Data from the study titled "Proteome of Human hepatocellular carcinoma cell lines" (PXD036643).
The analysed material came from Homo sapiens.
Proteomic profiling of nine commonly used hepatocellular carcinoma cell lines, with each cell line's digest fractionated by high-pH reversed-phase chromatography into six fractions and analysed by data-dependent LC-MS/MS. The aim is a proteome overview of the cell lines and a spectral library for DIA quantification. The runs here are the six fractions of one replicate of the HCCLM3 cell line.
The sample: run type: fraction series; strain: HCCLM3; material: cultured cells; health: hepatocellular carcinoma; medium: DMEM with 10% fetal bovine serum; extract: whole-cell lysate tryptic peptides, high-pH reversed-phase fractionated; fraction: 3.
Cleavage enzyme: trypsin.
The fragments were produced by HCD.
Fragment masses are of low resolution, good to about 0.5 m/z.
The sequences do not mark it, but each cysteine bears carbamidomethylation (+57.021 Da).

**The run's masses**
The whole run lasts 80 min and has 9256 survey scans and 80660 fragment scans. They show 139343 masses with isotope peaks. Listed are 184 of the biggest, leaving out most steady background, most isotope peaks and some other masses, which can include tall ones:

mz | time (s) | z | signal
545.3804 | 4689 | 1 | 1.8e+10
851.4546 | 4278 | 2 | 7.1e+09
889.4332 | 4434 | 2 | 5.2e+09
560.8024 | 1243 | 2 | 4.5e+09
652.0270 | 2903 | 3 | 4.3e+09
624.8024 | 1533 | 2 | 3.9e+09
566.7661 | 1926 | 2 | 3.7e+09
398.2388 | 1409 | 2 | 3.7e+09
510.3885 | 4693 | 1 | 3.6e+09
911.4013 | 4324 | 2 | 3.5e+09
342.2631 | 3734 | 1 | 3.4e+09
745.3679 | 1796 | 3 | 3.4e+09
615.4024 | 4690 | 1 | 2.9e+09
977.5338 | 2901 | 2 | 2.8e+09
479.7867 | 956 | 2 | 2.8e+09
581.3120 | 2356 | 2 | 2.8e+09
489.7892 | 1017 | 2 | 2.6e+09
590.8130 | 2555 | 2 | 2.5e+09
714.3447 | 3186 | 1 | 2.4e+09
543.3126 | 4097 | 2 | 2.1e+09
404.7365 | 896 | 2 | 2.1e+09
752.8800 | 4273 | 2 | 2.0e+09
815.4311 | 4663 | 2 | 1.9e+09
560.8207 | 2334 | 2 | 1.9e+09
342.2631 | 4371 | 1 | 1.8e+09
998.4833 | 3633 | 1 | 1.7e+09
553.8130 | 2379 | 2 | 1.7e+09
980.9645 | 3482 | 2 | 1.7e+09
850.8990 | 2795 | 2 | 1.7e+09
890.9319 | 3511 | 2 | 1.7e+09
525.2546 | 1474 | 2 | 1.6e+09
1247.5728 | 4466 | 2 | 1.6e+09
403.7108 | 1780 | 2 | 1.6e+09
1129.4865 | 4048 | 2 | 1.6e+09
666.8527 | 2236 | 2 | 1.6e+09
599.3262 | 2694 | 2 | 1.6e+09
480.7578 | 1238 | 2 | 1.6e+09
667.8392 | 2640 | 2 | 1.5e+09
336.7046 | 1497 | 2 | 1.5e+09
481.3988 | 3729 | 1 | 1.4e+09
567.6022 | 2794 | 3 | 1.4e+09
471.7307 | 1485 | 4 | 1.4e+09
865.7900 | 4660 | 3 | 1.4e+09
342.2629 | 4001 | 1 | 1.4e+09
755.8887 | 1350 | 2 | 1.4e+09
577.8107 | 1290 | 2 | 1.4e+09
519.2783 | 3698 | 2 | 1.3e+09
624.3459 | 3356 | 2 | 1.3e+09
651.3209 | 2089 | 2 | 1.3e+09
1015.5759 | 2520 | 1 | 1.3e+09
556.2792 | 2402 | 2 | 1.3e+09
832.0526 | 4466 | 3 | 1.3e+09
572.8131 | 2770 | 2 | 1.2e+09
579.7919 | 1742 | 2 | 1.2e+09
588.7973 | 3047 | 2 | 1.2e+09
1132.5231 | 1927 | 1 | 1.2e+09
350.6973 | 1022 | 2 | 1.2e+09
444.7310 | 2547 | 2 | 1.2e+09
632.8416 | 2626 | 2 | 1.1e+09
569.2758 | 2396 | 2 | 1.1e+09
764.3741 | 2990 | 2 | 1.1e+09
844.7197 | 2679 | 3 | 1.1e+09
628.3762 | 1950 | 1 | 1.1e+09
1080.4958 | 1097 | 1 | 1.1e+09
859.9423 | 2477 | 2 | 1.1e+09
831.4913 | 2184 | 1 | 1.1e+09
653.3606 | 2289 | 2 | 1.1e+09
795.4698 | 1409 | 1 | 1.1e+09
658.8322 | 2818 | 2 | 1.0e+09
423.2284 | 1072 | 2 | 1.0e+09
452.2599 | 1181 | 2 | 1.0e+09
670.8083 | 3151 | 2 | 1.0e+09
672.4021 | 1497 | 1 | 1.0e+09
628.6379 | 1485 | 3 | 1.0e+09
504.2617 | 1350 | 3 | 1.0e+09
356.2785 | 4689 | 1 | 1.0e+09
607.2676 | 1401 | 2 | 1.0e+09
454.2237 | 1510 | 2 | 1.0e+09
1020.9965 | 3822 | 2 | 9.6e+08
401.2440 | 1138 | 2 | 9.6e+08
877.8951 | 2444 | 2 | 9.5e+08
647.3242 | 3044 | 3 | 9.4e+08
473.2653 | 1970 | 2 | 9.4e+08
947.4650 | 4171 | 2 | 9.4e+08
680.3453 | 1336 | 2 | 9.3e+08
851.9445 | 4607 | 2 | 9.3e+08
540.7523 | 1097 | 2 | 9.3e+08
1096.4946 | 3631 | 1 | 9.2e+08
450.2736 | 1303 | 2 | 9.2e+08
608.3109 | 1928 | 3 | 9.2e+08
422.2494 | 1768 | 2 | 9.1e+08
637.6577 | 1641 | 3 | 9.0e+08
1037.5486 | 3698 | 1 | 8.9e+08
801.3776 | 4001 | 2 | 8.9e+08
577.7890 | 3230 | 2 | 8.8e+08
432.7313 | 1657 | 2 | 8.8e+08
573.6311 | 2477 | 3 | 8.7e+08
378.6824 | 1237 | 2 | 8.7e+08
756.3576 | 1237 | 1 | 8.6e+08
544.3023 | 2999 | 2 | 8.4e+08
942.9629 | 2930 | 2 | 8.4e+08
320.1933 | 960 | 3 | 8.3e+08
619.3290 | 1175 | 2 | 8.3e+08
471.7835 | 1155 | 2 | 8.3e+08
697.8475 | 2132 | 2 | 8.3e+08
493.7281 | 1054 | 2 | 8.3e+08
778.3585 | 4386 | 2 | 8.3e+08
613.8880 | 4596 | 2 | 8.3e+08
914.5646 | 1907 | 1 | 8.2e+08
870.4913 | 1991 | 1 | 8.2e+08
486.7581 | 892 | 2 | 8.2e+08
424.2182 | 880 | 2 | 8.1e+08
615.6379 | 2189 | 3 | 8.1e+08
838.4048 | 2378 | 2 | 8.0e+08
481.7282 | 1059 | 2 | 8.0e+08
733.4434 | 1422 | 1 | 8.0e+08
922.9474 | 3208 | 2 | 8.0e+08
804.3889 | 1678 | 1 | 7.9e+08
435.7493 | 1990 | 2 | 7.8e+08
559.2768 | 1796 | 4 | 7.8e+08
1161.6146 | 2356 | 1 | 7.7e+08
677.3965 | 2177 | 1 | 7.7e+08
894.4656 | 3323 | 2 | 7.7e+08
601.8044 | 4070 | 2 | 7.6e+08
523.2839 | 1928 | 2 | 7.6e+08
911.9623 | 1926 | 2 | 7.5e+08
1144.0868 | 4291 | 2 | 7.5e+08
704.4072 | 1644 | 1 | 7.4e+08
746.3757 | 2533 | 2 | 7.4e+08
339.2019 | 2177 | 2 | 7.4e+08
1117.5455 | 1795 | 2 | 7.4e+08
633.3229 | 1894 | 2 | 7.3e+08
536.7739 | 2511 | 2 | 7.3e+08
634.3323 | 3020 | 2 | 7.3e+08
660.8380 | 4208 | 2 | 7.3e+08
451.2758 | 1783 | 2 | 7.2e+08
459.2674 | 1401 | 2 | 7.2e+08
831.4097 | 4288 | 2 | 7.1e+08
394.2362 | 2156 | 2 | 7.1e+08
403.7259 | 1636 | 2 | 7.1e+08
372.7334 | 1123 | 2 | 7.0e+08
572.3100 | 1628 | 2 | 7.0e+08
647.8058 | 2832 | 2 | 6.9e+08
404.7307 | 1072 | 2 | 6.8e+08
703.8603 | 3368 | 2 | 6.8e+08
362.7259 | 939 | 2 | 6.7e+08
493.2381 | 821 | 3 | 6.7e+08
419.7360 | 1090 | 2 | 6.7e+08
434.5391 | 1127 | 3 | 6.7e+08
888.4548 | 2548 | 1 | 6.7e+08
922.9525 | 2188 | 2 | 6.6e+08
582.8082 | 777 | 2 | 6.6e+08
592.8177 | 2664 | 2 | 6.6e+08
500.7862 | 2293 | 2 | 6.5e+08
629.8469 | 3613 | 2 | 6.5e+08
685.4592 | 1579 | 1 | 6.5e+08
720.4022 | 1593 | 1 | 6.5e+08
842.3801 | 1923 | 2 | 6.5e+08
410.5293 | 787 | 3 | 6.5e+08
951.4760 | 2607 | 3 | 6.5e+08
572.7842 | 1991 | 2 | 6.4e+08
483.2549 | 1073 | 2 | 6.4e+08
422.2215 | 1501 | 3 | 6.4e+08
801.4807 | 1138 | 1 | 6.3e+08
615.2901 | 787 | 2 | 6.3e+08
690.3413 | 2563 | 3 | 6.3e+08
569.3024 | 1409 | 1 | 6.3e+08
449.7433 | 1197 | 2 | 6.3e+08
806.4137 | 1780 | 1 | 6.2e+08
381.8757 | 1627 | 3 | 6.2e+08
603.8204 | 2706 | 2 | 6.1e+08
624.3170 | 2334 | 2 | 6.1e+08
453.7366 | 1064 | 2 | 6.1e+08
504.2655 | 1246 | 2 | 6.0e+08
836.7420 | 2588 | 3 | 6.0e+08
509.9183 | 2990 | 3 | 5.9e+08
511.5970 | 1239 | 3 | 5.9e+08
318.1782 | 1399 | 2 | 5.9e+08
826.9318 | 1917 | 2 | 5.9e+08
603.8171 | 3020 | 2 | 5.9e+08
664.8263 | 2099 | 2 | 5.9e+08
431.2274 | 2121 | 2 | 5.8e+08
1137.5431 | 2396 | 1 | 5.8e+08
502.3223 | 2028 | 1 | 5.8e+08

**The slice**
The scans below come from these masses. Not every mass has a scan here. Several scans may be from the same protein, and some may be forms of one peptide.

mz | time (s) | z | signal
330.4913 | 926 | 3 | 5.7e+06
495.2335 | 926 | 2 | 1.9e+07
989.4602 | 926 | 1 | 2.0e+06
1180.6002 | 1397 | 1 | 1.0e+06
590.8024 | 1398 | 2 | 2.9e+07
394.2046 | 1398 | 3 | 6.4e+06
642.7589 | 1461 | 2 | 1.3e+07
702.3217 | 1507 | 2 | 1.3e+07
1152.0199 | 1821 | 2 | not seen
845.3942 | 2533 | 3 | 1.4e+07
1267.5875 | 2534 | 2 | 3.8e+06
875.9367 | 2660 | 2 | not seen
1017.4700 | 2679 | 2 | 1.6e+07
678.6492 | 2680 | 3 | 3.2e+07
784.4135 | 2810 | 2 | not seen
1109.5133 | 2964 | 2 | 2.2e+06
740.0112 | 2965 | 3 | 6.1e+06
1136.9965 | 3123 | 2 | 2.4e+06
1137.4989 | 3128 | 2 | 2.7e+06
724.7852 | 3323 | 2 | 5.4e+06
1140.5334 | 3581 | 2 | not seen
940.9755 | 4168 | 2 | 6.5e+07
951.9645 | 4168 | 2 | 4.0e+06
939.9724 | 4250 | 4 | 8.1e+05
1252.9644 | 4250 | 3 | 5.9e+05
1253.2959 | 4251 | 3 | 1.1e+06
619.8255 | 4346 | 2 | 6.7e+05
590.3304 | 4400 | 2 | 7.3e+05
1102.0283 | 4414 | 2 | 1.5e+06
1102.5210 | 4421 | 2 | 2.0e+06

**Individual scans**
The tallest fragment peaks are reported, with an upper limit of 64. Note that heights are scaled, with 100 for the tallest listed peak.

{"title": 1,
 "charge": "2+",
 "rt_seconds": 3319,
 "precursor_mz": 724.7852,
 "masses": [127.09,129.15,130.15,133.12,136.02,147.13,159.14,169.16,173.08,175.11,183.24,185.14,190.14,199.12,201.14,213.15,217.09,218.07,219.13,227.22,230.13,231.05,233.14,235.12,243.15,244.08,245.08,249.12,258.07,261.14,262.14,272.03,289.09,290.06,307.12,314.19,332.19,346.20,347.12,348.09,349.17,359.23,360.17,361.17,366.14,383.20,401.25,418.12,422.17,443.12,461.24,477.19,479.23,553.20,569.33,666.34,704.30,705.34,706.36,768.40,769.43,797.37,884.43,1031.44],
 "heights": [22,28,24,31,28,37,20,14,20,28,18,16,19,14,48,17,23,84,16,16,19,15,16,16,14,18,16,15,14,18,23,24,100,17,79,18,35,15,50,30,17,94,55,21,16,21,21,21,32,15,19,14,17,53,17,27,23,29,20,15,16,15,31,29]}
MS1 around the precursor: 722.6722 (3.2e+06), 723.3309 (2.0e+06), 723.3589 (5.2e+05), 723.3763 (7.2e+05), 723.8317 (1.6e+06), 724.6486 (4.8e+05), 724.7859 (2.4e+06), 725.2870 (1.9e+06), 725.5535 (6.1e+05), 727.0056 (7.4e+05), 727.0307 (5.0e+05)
Peptide: CGAEFSMIMDCK
Match confidence: 0.99
Explained peaks: [(289.09, "b(3)"), (218.07, "b(2)"), (307.12, "y(2)"), (553.20, "y(4)"), (147.13, "y(1)"), (422.17, "y(3)"), (133.12, "a(1)"), (884.43, "y(7)"), (1031.44, "y(8)"), (129.15, "y(1)-18"), (666.34, "y(5)"), (418.12, "b(4)"), (190.14, "a(2)"), (261.14, "a(3)"), (797.37, "y(6)")]

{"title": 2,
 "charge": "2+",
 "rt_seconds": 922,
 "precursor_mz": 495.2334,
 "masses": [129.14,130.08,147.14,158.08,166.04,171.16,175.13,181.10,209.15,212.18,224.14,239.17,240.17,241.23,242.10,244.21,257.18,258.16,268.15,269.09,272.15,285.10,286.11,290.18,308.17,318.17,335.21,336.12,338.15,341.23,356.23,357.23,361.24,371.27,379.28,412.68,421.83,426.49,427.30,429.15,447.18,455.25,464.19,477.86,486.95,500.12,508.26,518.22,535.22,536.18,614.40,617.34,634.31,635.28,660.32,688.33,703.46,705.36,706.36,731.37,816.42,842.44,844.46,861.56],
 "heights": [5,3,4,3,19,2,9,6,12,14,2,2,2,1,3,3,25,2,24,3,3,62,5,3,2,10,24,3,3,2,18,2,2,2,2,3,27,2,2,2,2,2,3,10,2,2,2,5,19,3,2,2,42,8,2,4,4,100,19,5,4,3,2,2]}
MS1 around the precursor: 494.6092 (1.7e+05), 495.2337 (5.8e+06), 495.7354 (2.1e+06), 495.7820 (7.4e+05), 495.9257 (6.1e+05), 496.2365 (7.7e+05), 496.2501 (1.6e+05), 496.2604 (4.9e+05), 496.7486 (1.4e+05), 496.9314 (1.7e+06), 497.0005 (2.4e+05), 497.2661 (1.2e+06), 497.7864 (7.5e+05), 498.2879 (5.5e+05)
Peptide: FHAVAECR
Match confidence: 0.99
Explained peaks: [(705.36, "y(6)"), (285.10, "b(2)"), (634.31, "y(5)"), (421.83, "y(7)^2"), (257.18, "a(2)"), (335.21, "y(2)"), (268.15, "y(4)^2 or b(2)-17"), (706.36, "y(6)+i"), (535.22, "y(4)"), (356.23, "b(3)"), (175.13, "y(1)"), (635.28, "y(5)+i"), (518.22, "y(4)-17"), (688.33, "y(6)-17"), (158.08, "y(1)-17"), (338.15, "b(3)-18"), (464.19, "y(3)"), (842.44, "y(7)"), (536.18, "y(4)+i"), (357.23, "b(3)+i"), (508.26, "b(5)-18"), (455.25, "b(4)")]

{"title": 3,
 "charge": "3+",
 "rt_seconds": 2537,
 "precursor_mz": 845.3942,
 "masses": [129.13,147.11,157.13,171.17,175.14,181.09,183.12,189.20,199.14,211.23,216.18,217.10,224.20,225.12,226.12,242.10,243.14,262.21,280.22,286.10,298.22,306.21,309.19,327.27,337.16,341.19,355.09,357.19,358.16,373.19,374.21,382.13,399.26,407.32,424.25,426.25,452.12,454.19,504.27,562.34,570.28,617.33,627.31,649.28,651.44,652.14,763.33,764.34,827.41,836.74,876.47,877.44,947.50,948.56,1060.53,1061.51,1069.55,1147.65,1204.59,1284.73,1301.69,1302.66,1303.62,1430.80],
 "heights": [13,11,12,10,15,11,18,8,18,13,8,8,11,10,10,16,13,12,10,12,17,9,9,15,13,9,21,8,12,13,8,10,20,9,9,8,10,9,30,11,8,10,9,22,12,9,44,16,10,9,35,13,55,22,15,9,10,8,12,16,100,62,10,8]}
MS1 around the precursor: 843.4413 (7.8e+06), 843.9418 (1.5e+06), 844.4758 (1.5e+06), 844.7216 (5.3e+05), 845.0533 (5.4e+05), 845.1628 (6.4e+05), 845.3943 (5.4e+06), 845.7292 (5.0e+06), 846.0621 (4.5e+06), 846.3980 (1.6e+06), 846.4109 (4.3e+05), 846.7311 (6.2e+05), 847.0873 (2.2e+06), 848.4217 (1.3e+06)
Peptide: ESSSPLSSNQSEPGSIALNSYHSR
Match confidence: 0.99
Explained peaks: [(1301.69, "y(12)"), (1302.66, "y(12)+i"), (947.50, "y(8)"), (763.33, "y(6)"), (876.47, "y(7)"), (948.56, "y(8)+i"), (649.28, "y(5)"), (399.26, "y(3)"), (199.14, "b(2)-18"), (764.34, "y(6)+i"), (1060.53, "y(9)"), (175.14, "y(1)"), (373.19, "b(4)-18"), (877.44, "y(7)+i"), (651.44, "y(12)^2"), (262.21, "y(2)"), (1204.59, "y(11)"), (157.13, "y(1)-18"), (286.10, "b(3)-18"), (562.34, "y(4)"), (382.13, "y(3)-17 or y(6)^2"), (617.33, "b(12)^2"), (1061.51, "y(9)+i"), (189.20, "a(2)"), (1430.80, "y(13)"), (217.10, "b(2)"), (1147.65, "y(10)")]

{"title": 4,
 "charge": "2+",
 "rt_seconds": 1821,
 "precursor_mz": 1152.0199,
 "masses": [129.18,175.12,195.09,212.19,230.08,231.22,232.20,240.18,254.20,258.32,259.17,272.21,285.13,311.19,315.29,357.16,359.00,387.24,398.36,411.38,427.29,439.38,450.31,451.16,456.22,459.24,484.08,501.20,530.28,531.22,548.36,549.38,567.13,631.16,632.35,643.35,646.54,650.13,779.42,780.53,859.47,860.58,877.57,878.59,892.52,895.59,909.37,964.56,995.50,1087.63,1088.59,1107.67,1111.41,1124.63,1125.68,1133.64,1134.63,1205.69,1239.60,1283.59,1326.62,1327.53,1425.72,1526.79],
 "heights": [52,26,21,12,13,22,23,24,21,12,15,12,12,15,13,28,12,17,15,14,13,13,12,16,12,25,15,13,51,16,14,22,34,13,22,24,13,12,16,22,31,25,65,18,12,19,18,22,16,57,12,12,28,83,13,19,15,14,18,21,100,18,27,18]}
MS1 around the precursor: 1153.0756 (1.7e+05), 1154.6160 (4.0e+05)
Peptide: QM(+15.99)EKDETVSDCSPHIANIGR
Match confidence: 0.99
Explained peaks: [(1326.62, "y(12)"), (1124.63, "y(10)"), (877.57, "y(8)"), (530.28, "y(5)"), (859.47, "y(8)-18"), (1425.72, "y(13)"), (175.12, "y(1)"), (459.24, "y(4)"), (643.35, "y(6)"), (232.20, "y(2)"), (964.56, "y(9)"), (780.53, "y(7)"), (1327.53, "y(12)+i"), (878.59, "y(8)+i"), (1239.60, "y(11)"), (1526.79, "y(14)"), (387.24, "b(3)-18"), (531.22, "y(5)+i"), (259.17, "b(2)-17"), (1125.68, "y(10)+i")]

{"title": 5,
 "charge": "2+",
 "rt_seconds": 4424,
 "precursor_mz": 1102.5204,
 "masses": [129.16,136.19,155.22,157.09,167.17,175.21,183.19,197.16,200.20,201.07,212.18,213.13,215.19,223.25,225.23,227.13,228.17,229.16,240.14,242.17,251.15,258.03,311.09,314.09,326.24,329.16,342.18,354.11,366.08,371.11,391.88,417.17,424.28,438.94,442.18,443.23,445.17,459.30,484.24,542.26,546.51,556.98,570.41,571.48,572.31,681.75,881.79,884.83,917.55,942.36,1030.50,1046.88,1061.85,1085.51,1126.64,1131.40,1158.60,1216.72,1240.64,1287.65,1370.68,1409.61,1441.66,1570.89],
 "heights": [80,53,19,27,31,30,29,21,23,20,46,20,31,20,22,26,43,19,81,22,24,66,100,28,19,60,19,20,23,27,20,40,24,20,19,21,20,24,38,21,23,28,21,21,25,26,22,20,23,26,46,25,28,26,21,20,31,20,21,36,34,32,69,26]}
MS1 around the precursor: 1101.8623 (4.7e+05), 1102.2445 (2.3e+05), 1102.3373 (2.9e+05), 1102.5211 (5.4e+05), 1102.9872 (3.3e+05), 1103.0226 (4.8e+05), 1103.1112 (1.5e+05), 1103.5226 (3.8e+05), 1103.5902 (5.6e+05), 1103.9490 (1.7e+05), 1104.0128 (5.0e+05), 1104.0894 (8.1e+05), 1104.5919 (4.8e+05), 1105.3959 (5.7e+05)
Peptide: EQALQEAM(+15.99)EQLEQ(+0.98)LELER
Match confidence: 0.95
Explained peaks: [(311.09, "b(3)-18"), (240.14, "b(2)-18"), (258.03, "b(2)"), (329.16, "b(3)"), (1030.50, "y(8)"), (417.17, "y(3)"), (1287.65, "y(10)"), (1158.60, "y(9)"), (175.21, "y(1)"), (157.09, "y(1)-18"), (424.28, "b(4)-18"), (917.55, "y(7) or b(8)"), (570.41, "b(5)"), (542.26, "a(5)"), (442.18, "b(4)")]

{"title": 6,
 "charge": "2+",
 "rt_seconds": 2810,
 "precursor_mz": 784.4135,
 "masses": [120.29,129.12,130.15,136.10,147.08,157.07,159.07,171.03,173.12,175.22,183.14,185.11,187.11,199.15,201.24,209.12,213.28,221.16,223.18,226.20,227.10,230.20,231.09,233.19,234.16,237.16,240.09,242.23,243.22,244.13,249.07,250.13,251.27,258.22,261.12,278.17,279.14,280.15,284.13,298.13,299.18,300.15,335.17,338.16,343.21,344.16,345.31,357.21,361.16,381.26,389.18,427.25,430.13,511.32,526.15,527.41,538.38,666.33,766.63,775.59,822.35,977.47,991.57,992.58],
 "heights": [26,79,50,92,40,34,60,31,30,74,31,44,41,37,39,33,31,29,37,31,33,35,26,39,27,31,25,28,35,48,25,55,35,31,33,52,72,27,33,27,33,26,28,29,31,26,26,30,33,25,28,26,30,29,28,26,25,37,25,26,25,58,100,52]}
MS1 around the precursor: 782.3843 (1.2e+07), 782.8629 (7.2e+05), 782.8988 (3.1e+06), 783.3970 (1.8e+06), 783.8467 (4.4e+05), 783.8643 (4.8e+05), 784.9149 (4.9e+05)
Peptide: NYGEIPVQEHLLR
Match confidence: 0.40
Explained peaks: [(991.57, "y(8)"), (136.10, "imm(Y)"), (175.22, "y(1)"), (250.13, "a(2)"), (278.17, "b(2)"), (992.58, "y(8)+i"), (157.07, "y(1)-18"), (261.12, "b(2)-17"), (335.17, "b(3)"), (775.59, "precursor-18^2"), (538.38, "y(4)")]

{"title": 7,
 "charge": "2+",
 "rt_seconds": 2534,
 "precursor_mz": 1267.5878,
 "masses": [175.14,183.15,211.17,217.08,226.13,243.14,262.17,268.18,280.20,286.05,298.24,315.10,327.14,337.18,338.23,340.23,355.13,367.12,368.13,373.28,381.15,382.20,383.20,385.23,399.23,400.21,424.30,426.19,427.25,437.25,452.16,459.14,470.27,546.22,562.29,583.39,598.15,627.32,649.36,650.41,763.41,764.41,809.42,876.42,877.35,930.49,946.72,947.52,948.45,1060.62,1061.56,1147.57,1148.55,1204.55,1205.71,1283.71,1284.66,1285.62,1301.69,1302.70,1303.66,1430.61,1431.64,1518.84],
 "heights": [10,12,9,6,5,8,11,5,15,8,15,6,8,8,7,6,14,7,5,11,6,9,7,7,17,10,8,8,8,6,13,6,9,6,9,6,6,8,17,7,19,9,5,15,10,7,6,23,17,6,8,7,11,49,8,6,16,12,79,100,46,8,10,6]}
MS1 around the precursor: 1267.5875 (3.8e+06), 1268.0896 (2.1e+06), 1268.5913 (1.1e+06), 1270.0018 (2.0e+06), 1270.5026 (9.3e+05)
Same neutral mass as scan 3, at another charge and at about the same time. Recurring here: that scan's y(6), y(7), y(8), y(9), y(10), y(11), y(12) and y(13).
Peptide: ESSSPLSSNQSEPGSIALNSYHSR
Match confidence: 0.99
Explained peaks: [(1301.69, "y(12)"), (1204.55, "y(11)"), (947.52, "y(8)"), (763.41, "y(6)"), (399.23, "y(3)"), (649.36, "y(5)"), (948.45, "y(8)+i"), (1284.66, "y(12)-17"), (876.42, "y(7)"), (1285.62, "y(12)-17+i"), (262.17, "y(2)"), (373.28, "b(4)-18"), (175.14, "y(1)"), (877.35, "y(7)+i"), (470.27, "b(5)-18"), (382.20, "y(3)-17"), (764.41, "y(6)+i"), (562.29, "y(4)"), (286.05, "b(3)-18"), (1205.71, "y(11)+i"), (1430.61, "y(13)"), (930.49, "y(8)-17"), (650.41, "y(5)+i"), (1147.57, "y(10)"), (1060.62, "y(9)"), (583.39, "b(6)-18"), (381.15, "y(3)-18"), (1283.71, "y(12)-18"), (217.08, "b(2)")]

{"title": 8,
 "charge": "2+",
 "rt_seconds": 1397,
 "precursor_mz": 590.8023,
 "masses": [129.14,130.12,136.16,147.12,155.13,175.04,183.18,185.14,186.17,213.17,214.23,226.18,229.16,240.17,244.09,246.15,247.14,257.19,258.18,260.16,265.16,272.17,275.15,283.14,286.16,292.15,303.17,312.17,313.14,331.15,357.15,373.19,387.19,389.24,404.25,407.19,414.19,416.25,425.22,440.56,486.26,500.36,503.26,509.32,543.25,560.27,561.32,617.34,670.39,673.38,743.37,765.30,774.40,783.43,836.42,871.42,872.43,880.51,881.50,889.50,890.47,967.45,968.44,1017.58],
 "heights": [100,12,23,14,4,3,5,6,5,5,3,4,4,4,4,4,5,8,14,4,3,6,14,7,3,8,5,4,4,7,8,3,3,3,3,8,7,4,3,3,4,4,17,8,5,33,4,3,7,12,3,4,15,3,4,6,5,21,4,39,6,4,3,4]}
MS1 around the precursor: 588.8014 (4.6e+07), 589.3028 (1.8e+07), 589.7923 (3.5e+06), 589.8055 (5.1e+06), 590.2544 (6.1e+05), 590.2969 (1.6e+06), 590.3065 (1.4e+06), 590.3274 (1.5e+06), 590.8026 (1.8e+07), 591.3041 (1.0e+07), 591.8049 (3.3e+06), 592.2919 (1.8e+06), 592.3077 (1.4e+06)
Peptide: YKDTLGPMQK
Match confidence: 0.99
Explained peaks: [(129.14, "y(1)-18"), (889.50, "y(8)"), (560.27, "y(5)"), (503.26, "y(4)"), (774.40, "y(7)"), (147.12, "y(1)"), (275.15, "y(2) or b(2)-17"), (258.18, "y(2)-17"), (673.38, "y(6)"), (407.19, "b(3)"), (509.32, "y(9)^2"), (257.19, "y(2)-18"), (292.15, "b(2)"), (890.47, "y(8)+i"), (871.42, "y(8)-18"), (543.25, "y(5)-17"), (486.26, "y(4)-17"), (1017.58, "y(9)"), (561.32, "y(5)+i")]

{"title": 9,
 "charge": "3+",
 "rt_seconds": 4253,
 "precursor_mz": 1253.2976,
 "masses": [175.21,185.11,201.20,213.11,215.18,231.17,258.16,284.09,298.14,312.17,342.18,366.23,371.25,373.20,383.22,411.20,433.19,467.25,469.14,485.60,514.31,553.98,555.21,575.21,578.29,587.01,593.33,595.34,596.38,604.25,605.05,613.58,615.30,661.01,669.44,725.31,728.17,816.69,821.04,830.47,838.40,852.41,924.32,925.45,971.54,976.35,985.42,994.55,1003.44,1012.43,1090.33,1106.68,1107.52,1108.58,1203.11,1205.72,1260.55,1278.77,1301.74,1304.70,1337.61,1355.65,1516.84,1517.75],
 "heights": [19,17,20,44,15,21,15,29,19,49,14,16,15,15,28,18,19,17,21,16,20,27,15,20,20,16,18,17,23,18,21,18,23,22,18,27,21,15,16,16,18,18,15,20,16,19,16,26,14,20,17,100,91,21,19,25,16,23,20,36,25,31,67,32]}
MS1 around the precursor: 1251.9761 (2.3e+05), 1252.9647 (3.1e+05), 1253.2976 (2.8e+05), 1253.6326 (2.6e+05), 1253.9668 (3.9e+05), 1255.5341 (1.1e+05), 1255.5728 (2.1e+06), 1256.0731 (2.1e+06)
Peptide: VEHTEELSSITEVVTTEENIPDVVPGSHLTPIER picked at isotope +1
Match confidence: 0.99
Explained peaks: [(1106.68, "y(10)"), (1516.84, "y(14)"), (1304.70, "y(12)"), (1517.75, "y(14)+i"), (1355.65, "b(12)"), (553.98, "y(10)^2"), (725.31, "b(6)"), (994.55, "b(9)-18"), (1337.61, "b(12)-18"), (1205.72, "y(11)"), (615.30, "y(5)"), (596.38, "b(5)"), (514.31, "y(4)"), (1012.43, "b(9)"), (925.45, "b(8)"), (201.20, "a(2)"), (578.29, "b(5)-18"), (175.21, "y(1)"), (838.40, "b(7)"), (467.25, "b(4)"), (366.23, "b(3)")]

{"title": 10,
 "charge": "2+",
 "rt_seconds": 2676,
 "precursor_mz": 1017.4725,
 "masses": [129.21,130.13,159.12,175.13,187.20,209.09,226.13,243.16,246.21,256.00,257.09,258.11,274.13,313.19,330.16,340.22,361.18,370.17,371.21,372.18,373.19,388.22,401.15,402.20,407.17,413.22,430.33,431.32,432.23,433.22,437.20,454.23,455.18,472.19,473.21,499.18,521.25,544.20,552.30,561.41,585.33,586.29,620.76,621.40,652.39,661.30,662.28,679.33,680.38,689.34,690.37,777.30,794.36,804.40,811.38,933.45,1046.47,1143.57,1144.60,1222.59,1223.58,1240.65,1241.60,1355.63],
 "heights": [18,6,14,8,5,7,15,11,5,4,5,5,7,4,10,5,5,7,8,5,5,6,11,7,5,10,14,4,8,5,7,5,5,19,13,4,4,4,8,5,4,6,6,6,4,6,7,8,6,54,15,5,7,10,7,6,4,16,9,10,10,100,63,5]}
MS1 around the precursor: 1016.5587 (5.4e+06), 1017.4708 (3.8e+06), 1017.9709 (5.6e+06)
Peptide: WSNKYDPPLEDGAMPSAR
Match confidence: 0.99
Explained peaks: [(1240.65, "y(12)"), (1241.60, "y(12)+i"), (689.34, "y(7)"), (1143.57, "y(11)"), (690.37, "y(7)+i"), (430.33, "y(4)"), (413.22, "y(4)-17"), (1223.58, "y(12)-17"), (804.40, "y(8)"), (1222.59, "y(12)-18"), (1144.60, "y(11)+i"), (371.21, "b(3)-17"), (175.13, "y(1)"), (679.33, "b(5)"), (274.13, "b(2)"), (794.36, "b(6)"), (370.17, "b(3)-18"), (662.28, "b(5)-17"), (933.45, "y(9)"), (661.30, "b(5)-18"), (388.22, "b(3)"), (257.09, "b(2)-17"), (561.41, "y(5)"), (777.30, "b(6)-17"), (1355.63, "y(13)"), (499.18, "b(4)-17"), (1046.47, "y(10)"), (431.32, "y(4)+i"), (544.20, "y(5)-17")]

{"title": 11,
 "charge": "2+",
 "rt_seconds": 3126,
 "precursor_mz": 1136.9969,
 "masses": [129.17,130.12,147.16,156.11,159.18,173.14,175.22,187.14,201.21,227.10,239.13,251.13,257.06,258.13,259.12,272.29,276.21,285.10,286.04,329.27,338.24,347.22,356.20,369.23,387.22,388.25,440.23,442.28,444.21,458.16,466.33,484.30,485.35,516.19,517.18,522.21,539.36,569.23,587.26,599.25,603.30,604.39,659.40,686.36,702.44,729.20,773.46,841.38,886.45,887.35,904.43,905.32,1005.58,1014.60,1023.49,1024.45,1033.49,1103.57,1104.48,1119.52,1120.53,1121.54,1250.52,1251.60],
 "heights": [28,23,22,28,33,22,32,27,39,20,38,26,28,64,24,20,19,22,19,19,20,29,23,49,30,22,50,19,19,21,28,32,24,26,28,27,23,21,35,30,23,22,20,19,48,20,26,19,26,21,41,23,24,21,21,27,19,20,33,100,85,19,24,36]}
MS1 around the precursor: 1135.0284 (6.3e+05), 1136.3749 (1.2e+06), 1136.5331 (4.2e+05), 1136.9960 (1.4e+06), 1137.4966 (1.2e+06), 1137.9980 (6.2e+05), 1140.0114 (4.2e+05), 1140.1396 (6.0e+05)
Peptide: EAEGAEWLHFASCGEDHTVK
Match confidence: 0.99
Explained peaks: [(440.23, "b(5)-18"), (369.23, "b(4)-18"), (201.21, "b(2)"), (587.26, "b(6)"), (159.18, "imm(W)"), (484.30, "y(4)"), (599.25, "y(5)"), (387.22, "b(4)"), (347.22, "y(3)"), (129.17, "y(1)-18"), (466.33, "y(4)-18"), (773.46, "b(7) or b(14)^2"), (886.45, "b(8)"), (1250.52, "y(11)"), (147.16, "y(1)"), (173.14, "a(2)"), (1014.60, "b(18)^2 or y(9)-18"), (1023.49, "b(9)"), (569.23, "b(6)-18"), (458.16, "b(5)"), (1103.57, "y(10)"), (329.27, "y(3)-18")]

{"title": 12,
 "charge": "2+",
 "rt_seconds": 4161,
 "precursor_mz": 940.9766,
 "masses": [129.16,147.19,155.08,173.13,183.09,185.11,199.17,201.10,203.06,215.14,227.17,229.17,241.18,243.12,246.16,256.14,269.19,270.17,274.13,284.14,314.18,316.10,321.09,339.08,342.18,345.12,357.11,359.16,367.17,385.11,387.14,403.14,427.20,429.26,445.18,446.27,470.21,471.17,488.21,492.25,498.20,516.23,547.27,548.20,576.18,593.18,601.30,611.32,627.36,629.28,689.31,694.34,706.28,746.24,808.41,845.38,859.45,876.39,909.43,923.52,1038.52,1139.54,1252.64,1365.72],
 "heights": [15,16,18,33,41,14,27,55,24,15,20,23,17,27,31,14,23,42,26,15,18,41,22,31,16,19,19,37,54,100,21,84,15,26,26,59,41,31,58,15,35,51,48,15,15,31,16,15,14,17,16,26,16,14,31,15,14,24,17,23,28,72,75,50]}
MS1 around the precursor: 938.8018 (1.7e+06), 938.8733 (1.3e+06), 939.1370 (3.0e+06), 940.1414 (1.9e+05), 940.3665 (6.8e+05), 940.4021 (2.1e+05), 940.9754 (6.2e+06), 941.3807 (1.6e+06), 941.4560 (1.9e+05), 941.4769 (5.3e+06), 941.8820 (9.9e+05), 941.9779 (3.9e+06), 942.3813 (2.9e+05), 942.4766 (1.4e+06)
Peptide: EASDIILTDDNFTSIVK
Match confidence: 0.99
Explained peaks: [(385.11, "b(4)-18"), (403.14, "b(4)"), (1252.64, "y(11)"), (1139.54, "y(10)"), (446.27, "y(4)"), (488.21, "a(5)"), (201.10, "b(2)"), (516.23, "b(5)"), (1365.72, "y(12)"), (547.27, "y(5)"), (270.17, "b(3)-18"), (183.09, "b(2)-18"), (359.16, "y(3)"), (498.20, "b(5)-18"), (173.13, "a(2)"), (246.16, "y(2)"), (808.41, "y(7)"), (1038.52, "y(9)"), (429.26, "y(4)-17"), (694.34, "y(6)"), (876.39, "y(16)^2"), (229.17, "y(2)-17"), (923.52, "y(8)"), (629.28, "b(6)"), (147.19, "y(1)"), (601.30, "a(6)"), (342.18, "y(3)-17"), (548.20, "y(5)+i"), (611.32, "b(6)-18"), (129.16, "y(1)-18")]

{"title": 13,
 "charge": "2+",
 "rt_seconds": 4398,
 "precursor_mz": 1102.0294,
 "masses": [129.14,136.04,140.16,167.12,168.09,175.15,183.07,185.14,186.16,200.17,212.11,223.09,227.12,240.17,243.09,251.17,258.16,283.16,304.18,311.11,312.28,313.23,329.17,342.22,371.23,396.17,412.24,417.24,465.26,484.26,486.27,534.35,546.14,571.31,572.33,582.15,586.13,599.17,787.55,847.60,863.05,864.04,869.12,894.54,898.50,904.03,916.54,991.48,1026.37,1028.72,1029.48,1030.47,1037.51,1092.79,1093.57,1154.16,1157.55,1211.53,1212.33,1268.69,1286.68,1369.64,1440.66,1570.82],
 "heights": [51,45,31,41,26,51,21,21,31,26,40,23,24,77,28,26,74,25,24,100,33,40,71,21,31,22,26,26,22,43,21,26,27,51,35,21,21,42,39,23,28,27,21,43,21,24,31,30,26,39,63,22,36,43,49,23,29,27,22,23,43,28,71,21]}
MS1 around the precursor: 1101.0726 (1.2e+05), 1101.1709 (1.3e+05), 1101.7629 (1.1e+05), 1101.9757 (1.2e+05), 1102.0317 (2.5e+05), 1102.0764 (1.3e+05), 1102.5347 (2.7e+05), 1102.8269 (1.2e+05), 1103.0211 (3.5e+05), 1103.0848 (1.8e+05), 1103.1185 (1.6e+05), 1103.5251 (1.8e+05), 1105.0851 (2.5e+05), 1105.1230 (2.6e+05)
Against scan 5, this peptide measures about 0.98 Da lighter. Shared peaks include scan 5's b(2), b(3), y(1) and y(3).
Peptide: EQALQEAM(+15.99)EQLEQLELER
Match confidence: 0.99
Explained peaks: [(311.11, "b(3)-18"), (240.17, "b(2)-18"), (258.16, "b(2)"), (329.17, "b(3)"), (1029.48, "y(8) or b(9)-17"), (175.15, "y(1)"), (1286.68, "y(10)"), (1092.79, "precursor-18^2"), (787.55, "y(6)"), (1037.51, "y(17)^2"), (916.54, "y(7)"), (1157.55, "y(9) or b(10)-17"), (417.24, "y(3)"), (304.18, "y(2)"), (1268.69, "y(10)-18"), (898.50, "y(7)-18")]

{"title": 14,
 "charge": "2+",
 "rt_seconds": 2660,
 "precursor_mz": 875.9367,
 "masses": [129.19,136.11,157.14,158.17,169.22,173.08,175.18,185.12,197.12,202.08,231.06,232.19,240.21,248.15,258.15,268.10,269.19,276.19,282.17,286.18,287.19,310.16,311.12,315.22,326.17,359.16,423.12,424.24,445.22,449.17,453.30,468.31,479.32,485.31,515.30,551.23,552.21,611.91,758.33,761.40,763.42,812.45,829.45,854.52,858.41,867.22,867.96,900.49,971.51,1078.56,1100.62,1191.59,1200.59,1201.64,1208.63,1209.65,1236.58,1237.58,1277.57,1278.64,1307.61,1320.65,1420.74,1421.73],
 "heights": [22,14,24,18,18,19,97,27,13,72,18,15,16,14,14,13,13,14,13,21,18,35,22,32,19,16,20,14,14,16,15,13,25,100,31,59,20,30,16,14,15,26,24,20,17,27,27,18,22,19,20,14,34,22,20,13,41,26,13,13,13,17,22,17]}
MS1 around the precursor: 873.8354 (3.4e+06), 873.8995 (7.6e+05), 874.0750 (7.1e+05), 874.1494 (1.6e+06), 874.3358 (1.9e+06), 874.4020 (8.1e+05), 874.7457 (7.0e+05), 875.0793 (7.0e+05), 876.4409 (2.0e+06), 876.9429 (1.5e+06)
Peptide: SNLVDNTNQVEVLQR with a sodium ion in place of a proton (+21.982 Da); the site is not settled
Match confidence: 0.30
Explained peaks: [(175.18, "y(1)"), (202.08, "b(2)"), (551.23, "b(5)"), (1236.58, "b(11)"), (1200.59, "y(10)"), (315.22, "b(3)"), (515.30, "y(4)"), (185.12, "b(2)-17"), (867.22, "precursor-18^2"), (1237.58, "b(11)+i"), (157.14, "y(1)-18"), (1201.64, "y(10)+i"), (1420.74, "a(13)"), (286.18, "y(2)-17"), (552.21, "b(5)+i"), (854.52, "y(7)-17"), (1320.65, "y(11)-17"), (1307.61, "a(12)")]

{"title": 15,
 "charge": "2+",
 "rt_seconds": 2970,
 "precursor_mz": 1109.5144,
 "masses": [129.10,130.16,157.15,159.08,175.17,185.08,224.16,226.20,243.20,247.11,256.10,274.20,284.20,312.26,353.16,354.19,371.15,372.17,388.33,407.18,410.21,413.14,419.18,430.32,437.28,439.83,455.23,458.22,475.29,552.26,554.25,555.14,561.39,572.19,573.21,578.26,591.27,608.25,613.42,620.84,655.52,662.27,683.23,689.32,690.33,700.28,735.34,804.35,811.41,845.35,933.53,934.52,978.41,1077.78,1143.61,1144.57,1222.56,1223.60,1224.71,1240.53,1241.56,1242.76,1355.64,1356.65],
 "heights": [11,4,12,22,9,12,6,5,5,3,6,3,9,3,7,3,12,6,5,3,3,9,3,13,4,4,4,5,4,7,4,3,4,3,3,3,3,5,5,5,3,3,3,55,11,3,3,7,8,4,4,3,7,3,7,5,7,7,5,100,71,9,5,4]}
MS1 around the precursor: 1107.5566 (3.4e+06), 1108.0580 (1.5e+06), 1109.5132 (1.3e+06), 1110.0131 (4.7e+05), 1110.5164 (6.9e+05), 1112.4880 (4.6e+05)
Compared with scan 10, the neutral mass is about 184.08 Da heavier. The peaks in common include that scan's y(4), y(5), y(7), y(8), y(9), y(11), y(12) and y(13). Moved by the same mass: scan 10's b(2) to 458.22 (b(4) here), b(3) to 572.19 (b(5) here), b(6) to 978.41 (b(8) here).
Peptide: SPWSNKYDPPLEDGAMPSAR
Match confidence: 0.99
Explained peaks: [(1240.53, "y(12)"), (1241.56, "y(12)+i"), (689.32, "y(7)"), (159.08, "imm(W)"), (430.32, "y(4)"), (157.15, "a(2) or y(1)-18"), (185.08, "b(2)"), (371.15, "b(3)"), (690.33, "y(7)+i"), (175.17, "y(1)"), (413.14, "y(4)-17"), (353.16, "b(3)-18"), (1223.60, "y(12)-17"), (1222.56, "y(12)-18"), (804.35, "y(8)"), (1143.61, "y(11)"), (978.41, "b(8)"), (620.84, "y(12)^2"), (458.22, "b(4)"), (1224.71, "y(12)-17+i"), (1355.64, "y(13)"), (1356.65, "y(13)+i"), (554.25, "b(5)-18"), (845.35, "b(7)-18"), (561.39, "y(5)"), (933.53, "y(9)"), (700.28, "b(6)"), (572.19, "b(5)"), (934.52, "y(9)+i"), (683.23, "b(6)-17")]

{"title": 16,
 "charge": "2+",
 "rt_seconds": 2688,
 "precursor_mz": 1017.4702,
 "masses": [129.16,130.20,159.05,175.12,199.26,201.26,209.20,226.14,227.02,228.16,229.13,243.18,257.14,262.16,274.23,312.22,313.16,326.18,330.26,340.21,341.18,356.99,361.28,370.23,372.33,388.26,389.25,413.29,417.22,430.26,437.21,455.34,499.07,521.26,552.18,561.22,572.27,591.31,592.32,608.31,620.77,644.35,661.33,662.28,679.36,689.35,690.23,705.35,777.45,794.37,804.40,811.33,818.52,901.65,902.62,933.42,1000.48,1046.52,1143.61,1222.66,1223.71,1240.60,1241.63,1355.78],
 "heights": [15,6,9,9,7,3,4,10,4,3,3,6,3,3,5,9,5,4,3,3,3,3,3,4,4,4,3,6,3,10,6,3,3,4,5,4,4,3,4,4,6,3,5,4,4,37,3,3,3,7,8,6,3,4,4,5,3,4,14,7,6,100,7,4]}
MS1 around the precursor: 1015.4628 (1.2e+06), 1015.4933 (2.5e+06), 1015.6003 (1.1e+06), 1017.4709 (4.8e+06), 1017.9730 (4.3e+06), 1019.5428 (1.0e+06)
Same precursor as scan 10 and at about the same time. The peaks in common include scan 10's y(5), y(7), y(8), y(9), y(10), y(11), y(12) and y(13).
Peptide: WSNKYDPPLEDGAMPSAR
Match confidence: 0.99
Explained peaks: [(1240.60, "y(12)"), (689.35, "y(7)"), (1143.61, "y(11)"), (430.26, "y(4)"), (175.12, "y(1)"), (804.40, "y(8)"), (1222.66, "y(12)-18"), (794.37, "b(6)"), (1241.63, "y(12)+i"), (413.29, "y(4)-17"), (1223.71, "y(12)-18+i"), (274.23, "b(2)"), (661.33, "b(5)-18"), (933.42, "y(9)"), (561.22, "y(5)"), (370.23, "b(3)-18"), (1355.78, "y(13)"), (388.26, "b(3)"), (679.36, "b(5)"), (572.27, "y(11)^2"), (1046.52, "y(10)"), (690.23, "y(7)+i"), (777.45, "b(6)-17")]

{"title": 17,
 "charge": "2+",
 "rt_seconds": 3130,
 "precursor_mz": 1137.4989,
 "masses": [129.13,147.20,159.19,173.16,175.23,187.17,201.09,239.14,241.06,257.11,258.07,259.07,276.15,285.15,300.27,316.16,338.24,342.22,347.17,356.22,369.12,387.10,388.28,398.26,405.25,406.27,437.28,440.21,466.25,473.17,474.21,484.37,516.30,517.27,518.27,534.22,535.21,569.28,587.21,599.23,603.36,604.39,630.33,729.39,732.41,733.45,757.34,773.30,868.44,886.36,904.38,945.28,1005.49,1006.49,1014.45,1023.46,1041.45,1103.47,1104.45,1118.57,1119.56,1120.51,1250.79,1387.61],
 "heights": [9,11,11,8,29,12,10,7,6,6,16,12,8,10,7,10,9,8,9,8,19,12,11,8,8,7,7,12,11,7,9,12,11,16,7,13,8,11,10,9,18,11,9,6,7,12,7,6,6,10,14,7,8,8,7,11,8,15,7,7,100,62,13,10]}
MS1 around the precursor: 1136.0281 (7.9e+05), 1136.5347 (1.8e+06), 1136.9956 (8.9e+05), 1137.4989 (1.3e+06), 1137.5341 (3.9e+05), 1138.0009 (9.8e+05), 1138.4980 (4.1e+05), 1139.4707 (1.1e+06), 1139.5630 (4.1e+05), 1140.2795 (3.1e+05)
Peptide: EAEGAEWLHFASCGEDHTVK picked at isotope +1
Match confidence: 0.99
Explained peaks: [(369.12, "b(4)-18"), (1103.47, "y(10)"), (387.10, "b(4)"), (484.37, "y(4)"), (440.21, "b(5)-18"), (159.19, "imm(W)"), (147.20, "y(1)"), (1023.46, "b(9)"), (569.28, "b(6)-18"), (466.25, "y(4)-18"), (201.09, "b(2)"), (1387.61, "y(12)"), (886.36, "b(8)"), (587.21, "b(6)"), (347.17, "y(3)"), (129.13, "y(1)-18"), (599.23, "y(5)"), (173.16, "a(2)"), (1005.49, "b(9)-18"), (1104.45, "y(10)+i"), (773.30, "b(7)"), (868.44, "b(8)-18")]

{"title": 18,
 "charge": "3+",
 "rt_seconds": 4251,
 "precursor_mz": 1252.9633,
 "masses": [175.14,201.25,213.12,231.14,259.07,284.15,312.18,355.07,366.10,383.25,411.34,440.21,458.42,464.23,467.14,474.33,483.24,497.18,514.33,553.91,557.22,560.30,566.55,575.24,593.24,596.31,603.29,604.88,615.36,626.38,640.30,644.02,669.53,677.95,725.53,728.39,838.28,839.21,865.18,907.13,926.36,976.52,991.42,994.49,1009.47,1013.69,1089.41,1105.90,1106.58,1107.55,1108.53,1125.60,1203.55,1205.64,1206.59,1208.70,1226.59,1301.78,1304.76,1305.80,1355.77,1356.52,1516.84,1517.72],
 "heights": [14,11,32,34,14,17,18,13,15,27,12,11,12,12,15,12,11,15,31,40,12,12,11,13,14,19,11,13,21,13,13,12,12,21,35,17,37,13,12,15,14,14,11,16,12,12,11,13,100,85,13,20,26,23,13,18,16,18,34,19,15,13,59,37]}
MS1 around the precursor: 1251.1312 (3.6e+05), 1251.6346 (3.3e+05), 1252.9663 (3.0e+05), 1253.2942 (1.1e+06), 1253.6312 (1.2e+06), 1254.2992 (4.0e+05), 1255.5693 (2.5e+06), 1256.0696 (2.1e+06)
Peptide: VEHTEELSSITEVVTTEENIPDVVPGSHLTPIER
Match confidence: 0.99
Explained peaks: [(1106.58, "y(10)"), (1107.55, "y(10)+i"), (1516.84, "y(14)"), (553.91, "y(10)^2"), (1517.72, "y(14)+i"), (838.28, "b(7)"), (725.53, "b(6)"), (1304.76, "y(12)"), (514.33, "y(4)"), (1205.64, "y(11)"), (615.36, "y(5)"), (1125.60, "b(10)"), (596.31, "b(5)"), (1305.80, "y(12)+i"), (1208.70, "b(11)-18"), (728.39, "y(6)"), (994.49, "b(9)-18"), (1226.59, "b(11)"), (1355.77, "b(12)"), (366.10, "b(3)"), (467.14, "b(4)"), (175.14, "y(1)"), (839.21, "b(7)+i"), (1206.59, "y(11)+i"), (1009.47, "y(9)"), (201.25, "a(2)")]

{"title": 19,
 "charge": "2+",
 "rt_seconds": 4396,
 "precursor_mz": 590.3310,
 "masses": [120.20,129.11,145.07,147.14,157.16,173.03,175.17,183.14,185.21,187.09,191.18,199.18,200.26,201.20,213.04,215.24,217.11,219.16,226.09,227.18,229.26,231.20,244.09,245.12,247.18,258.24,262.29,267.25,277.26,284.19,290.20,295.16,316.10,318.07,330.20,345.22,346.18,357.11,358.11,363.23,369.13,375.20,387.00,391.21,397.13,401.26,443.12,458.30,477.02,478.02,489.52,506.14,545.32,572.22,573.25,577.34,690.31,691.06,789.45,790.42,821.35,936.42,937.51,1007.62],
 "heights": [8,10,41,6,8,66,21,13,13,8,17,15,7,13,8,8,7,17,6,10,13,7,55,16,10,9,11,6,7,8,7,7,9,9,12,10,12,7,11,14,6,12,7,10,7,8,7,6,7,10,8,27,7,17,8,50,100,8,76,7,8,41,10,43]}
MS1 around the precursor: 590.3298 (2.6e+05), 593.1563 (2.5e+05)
Peptide: TAAFVLAMLSR
Match confidence: 0.99
Explained peaks: [(690.31, "y(6)"), (789.45, "y(7)"), (173.03, "b(2)"), (244.09, "b(3)"), (577.34, "y(5)"), (1007.62, "y(9)"), (936.42, "y(8)"), (145.07, "a(2)"), (506.14, "y(4)"), (175.17, "y(1)"), (363.23, "a(4)"), (375.20, "y(3)"), (262.29, "y(2)"), (358.11, "y(3)-17"), (937.51, "y(8)+i"), (391.21, "b(4)"), (120.20, "imm(F)"), (157.16, "y(1)-18"), (790.42, "y(7)+i"), (357.11, "y(3)-18"), (226.09, "b(3)-18")]

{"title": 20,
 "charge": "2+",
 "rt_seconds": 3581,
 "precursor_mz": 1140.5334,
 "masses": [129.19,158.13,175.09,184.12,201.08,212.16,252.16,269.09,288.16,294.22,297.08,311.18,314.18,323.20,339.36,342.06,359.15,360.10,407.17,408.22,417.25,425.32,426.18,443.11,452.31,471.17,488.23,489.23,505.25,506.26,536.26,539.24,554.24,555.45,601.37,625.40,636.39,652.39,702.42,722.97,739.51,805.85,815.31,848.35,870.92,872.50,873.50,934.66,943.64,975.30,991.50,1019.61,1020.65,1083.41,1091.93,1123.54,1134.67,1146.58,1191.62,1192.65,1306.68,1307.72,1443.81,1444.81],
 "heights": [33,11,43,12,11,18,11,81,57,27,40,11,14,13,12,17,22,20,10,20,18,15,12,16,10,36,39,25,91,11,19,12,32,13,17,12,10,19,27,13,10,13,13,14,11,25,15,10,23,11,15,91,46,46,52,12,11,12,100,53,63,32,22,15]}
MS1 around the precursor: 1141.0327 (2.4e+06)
Peptide: NS(+79.97)LKEANHDGDFGITLAELR
Match confidence: 0.85
Explained peaks: [(1191.62, "y(11)"), (505.25, "b(4)-18"), (1019.61, "y(9)"), (1306.68, "y(12)"), (288.16, "y(2)"), (1192.65, "y(11)+i"), (1091.93, "precursor-98^2"), (1020.65, "y(9)+i"), (1083.41, "y(19)^2"), (175.09, "y(1)"), (297.08, "b(3)-98"), (488.23, "y(4)"), (1307.72, "y(12)+i"), (554.24, "b(5)-98"), (702.42, "y(6)"), (872.50, "y(8)"), (943.64, "y(17)^2"), (1443.81, "y(13)"), (652.39, "b(5)"), (417.25, "y(3)"), (601.37, "y(5)"), (991.50, "b(9)-98"), (873.50, "y(8)+i"), (1444.81, "y(13)+i"), (425.32, "b(4)-98"), (1146.58, "b(10)"), (184.12, "b(2)-98"), (625.40, "b(6)-98"), (1134.67, "y(10)"), (158.13, "y(1)-17")]

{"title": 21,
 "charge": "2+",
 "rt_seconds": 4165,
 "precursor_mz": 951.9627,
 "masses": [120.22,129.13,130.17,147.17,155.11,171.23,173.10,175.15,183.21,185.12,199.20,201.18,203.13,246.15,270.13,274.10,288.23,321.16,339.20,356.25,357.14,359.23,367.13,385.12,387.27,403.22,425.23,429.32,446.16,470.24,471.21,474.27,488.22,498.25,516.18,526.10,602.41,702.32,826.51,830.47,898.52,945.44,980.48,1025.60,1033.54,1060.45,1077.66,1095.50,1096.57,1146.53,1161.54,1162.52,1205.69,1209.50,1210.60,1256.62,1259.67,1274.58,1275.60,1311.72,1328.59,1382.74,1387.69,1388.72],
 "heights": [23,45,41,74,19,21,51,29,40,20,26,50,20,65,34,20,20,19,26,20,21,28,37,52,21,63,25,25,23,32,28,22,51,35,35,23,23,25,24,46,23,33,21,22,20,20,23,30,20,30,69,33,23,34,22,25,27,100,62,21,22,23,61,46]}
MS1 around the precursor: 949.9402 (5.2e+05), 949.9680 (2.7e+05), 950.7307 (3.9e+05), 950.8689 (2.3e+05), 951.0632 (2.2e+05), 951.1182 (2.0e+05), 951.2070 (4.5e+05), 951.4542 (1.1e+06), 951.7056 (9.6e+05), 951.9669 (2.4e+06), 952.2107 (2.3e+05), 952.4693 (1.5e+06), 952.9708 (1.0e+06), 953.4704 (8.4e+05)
Relative to scan 12, this peptide measures about 21.97 Da heavier. Shared peaks include scan 12's b(2), b(4), b(5), y(1), y(2), y(3) and y(4). Shifted by that mass: scan 12's y(8) to 945.44, y(9) to 1060.45, y(10) to 1161.54, y(11) to 1274.58, y(12) to 1387.69.
Peptide: EASDIILTDDNFTSIVK with a sodium ion in place of a proton (+21.982 Da); the site is not settled
Match confidence: 0.90
Explained peaks: [(1274.58, "y(11)"), (147.17, "y(1)"), (1161.54, "y(10)"), (246.15, "y(2)"), (403.22, "b(4)"), (1275.60, "y(11)+i"), (1387.69, "y(12)"), (385.12, "b(4)-18"), (488.22, "a(5)"), (173.10, "a(2)"), (201.18, "b(2)"), (1388.72, "y(12)+i"), (129.13, "y(1)-18"), (498.25, "b(5)-18"), (516.18, "b(5)"), (270.13, "b(3)-18"), (1209.50, "b(11)"), (945.44, "y(8)"), (1162.52, "y(10)+i"), (1095.50, "b(10)"), (359.23, "y(3)"), (1256.62, "y(11)-18"), (429.32, "y(4)-17"), (446.16, "y(4)"), (1328.59, "a(12)"), (1210.60, "b(11)+i"), (1060.45, "y(9)"), (288.23, "b(3)"), (1096.57, "b(10)+i")]

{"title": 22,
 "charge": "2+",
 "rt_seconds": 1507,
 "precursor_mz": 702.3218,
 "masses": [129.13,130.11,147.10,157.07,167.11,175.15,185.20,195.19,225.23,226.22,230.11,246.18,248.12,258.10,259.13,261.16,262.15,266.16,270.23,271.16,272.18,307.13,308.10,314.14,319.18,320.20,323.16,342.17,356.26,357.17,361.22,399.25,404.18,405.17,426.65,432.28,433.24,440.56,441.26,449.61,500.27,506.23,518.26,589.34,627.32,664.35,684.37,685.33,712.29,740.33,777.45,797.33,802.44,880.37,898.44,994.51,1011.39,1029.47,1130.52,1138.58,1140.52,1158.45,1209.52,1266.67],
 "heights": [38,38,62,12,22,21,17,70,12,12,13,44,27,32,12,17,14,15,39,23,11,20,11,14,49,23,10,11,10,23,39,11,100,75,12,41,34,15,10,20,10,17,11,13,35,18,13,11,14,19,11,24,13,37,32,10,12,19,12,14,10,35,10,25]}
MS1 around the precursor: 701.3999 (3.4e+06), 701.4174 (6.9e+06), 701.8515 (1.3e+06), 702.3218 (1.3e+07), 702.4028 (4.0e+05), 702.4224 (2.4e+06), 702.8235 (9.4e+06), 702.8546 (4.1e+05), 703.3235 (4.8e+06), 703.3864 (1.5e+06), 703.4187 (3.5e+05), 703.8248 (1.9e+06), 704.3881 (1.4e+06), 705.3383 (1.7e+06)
Peptide: HGAGSGCLGTMEVK
Match confidence: 0.99
Explained peaks: [(195.19, "b(2)"), (147.10, "y(1)"), (246.18, "y(2)"), (129.13, "y(1)-18"), (880.37, "b(10)-18"), (1158.45, "b(12)"), (627.32, "b(7)"), (898.44, "b(10)"), (248.12, "b(3)-18"), (1266.67, "y(13)"), (797.33, "b(9)"), (167.11, "a(2)"), (740.33, "b(8)"), (1029.47, "b(11)"), (664.35, "y(6)"), (506.23, "y(4)"), (266.16, "b(3)"), (1138.58, "y(11)"), (314.14, "b(7)^2"), (589.34, "y(5)-18"), (1130.52, "a(12)"), (1011.39, "b(11)-18"), (399.25, "b(9)^2"), (777.45, "y(7)"), (994.51, "y(9)"), (323.16, "b(4)"), (1209.52, "y(12)"), (1140.52, "b(12)-18")]

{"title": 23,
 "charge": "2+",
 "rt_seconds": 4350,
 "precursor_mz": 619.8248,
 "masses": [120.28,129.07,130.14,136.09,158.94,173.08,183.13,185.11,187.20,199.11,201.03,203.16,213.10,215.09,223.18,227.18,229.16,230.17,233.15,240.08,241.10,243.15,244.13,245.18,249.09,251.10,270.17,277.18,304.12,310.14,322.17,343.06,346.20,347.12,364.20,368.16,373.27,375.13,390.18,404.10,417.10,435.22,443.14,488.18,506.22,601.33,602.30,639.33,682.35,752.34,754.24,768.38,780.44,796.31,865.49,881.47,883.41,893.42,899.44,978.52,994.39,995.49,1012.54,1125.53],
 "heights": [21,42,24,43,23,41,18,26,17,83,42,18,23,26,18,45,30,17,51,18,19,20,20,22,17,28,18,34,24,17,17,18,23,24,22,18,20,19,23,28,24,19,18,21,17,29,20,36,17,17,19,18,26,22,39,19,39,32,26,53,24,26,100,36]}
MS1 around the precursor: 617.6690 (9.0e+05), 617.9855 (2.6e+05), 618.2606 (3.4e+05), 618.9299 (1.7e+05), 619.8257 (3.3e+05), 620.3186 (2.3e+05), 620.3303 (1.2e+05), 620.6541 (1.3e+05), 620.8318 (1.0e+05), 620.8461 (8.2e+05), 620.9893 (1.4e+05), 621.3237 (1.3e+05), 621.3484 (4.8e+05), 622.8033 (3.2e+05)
Peptide: LLEEDGTIITL plus a sodium ion in place of a proton (+21.982 Da), site not determined
Match confidence: 0.90
Explained peaks: [(1012.54, "y(9)"), (199.11, "a(2)"), (233.15, "y(2)"), (227.18, "b(2)"), (883.41, "y(8)"), (1125.53, "y(10)"), (893.42, "b(8)"), (215.09, "y(2)-18"), (780.44, "b(7)"), (346.20, "y(3)"), (752.34, "a(7)")]

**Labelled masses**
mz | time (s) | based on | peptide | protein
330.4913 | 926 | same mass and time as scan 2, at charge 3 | FHAVAECR | DNPEP
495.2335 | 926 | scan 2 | FHAVAECR | DNPEP
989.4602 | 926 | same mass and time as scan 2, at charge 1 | FHAVAECR | DNPEP
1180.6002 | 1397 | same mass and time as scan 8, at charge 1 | YKDTLGPMQK | EIF3G
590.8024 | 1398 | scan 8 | YKDTLGPMQK | EIF3G
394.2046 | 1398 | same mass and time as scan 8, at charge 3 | YKDTLGPMQK | EIF3G
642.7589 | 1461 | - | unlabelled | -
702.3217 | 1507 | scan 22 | HGAGSGCLGTMEVK | PARD6B
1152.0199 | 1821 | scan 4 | QM(+15.99)EKDETVSDCSPHIANIGR | CAPZB
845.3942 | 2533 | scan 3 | ESSSPLSSNQSEPGSIALNSYHSR | IFNGR1
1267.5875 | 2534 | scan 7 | ESSSPLSSNQSEPGSIALNSYHSR | IFNGR1
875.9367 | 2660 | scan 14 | SNLVDNTNQVEVLQR and a sodium ion in place of a proton (+21.982 Da), position not fixed by the fragments (only a guess) | DDX19A (or a close relative), if the peptide is right
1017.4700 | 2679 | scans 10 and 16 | WSNKYDPPLEDGAMPSAR | CAPZB
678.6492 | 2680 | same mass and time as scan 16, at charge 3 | WSNKYDPPLEDGAMPSAR | CAPZB
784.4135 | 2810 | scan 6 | NYGEIPVQEHLLR (only a guess) | SPECC1L, if the peptide is right
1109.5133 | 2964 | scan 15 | SPWSNKYDPPLEDGAMPSAR | CAPZB
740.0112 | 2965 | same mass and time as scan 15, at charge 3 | SPWSNKYDPPLEDGAMPSAR | CAPZB
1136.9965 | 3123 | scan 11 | EAEGAEWLHFASCGEDHTVK | ELP2
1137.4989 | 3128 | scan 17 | EAEGAEWLHFASCGEDHTVK picked at isotope +1 | ELP2
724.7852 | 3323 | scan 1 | CGAEFSMIMDCK | RCC2
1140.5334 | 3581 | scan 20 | NS(+79.97)LKEANHDGDFGITLAELR | ATP2B1
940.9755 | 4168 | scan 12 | EASDIILTDDNFTSIVK | ATP2B1 (or a close relative)
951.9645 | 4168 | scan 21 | EASDIILTDDNFTSIVK with a sodium ion in place of a proton (+21.982 Da); the site is not settled | ATP2B1 (or a close relative)
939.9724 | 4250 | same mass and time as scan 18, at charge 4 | VEHTEELSSITEVVTTEENIPDVVPGSHLTPIER | IFNGR1
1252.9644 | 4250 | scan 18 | VEHTEELSSITEVVTTEENIPDVVPGSHLTPIER | IFNGR1
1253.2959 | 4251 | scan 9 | VEHTEELSSITEVVTTEENIPDVVPGSHLTPIER picked at isotope +1 | IFNGR1
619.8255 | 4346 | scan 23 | LLEEDGTIITL, carrying a sodium ion in place of a proton (+21.982 Da) at an undetermined site | PARD6B
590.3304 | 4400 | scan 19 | TAAFVLAMLSR | DDX19A (or a close relative)
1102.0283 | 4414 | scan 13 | EQALQEAM(+15.99)EQLEQLELER | SWAP70
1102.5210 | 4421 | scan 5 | EQALQEAM(+15.99)EQLEQ(+0.98)LELER | SWAP70

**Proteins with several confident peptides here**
- Scans 3, 7, 9 and 18: 2 peptides of Interferon gamma receptor 1 (IFNGR1, P15260). These scans cover residues 343-400 of its 489 residues.
- Scans 4, 10, 15 and 16: 3 peptides of F-actin-capping protein subunit beta (CAPZB, P47756). These scans cover residues 73-92 and 196-215 of its 272 residues.
- Scans 12, 20 and 21: 2 peptides of Plasma membrane calcium-transporting ATPase 1 (ATP2B1, P20020). These scans cover residues 16-35 and 824-840 of its 1220 residues. 1 of the peptides could also come from a close relative.
- Scans 22 and 23: 2 peptides of Partitioning defective 6 homolog beta (PARD6B, Q9BYG5). These scans cover residues 7-20 and 362-372 of its 372 residues.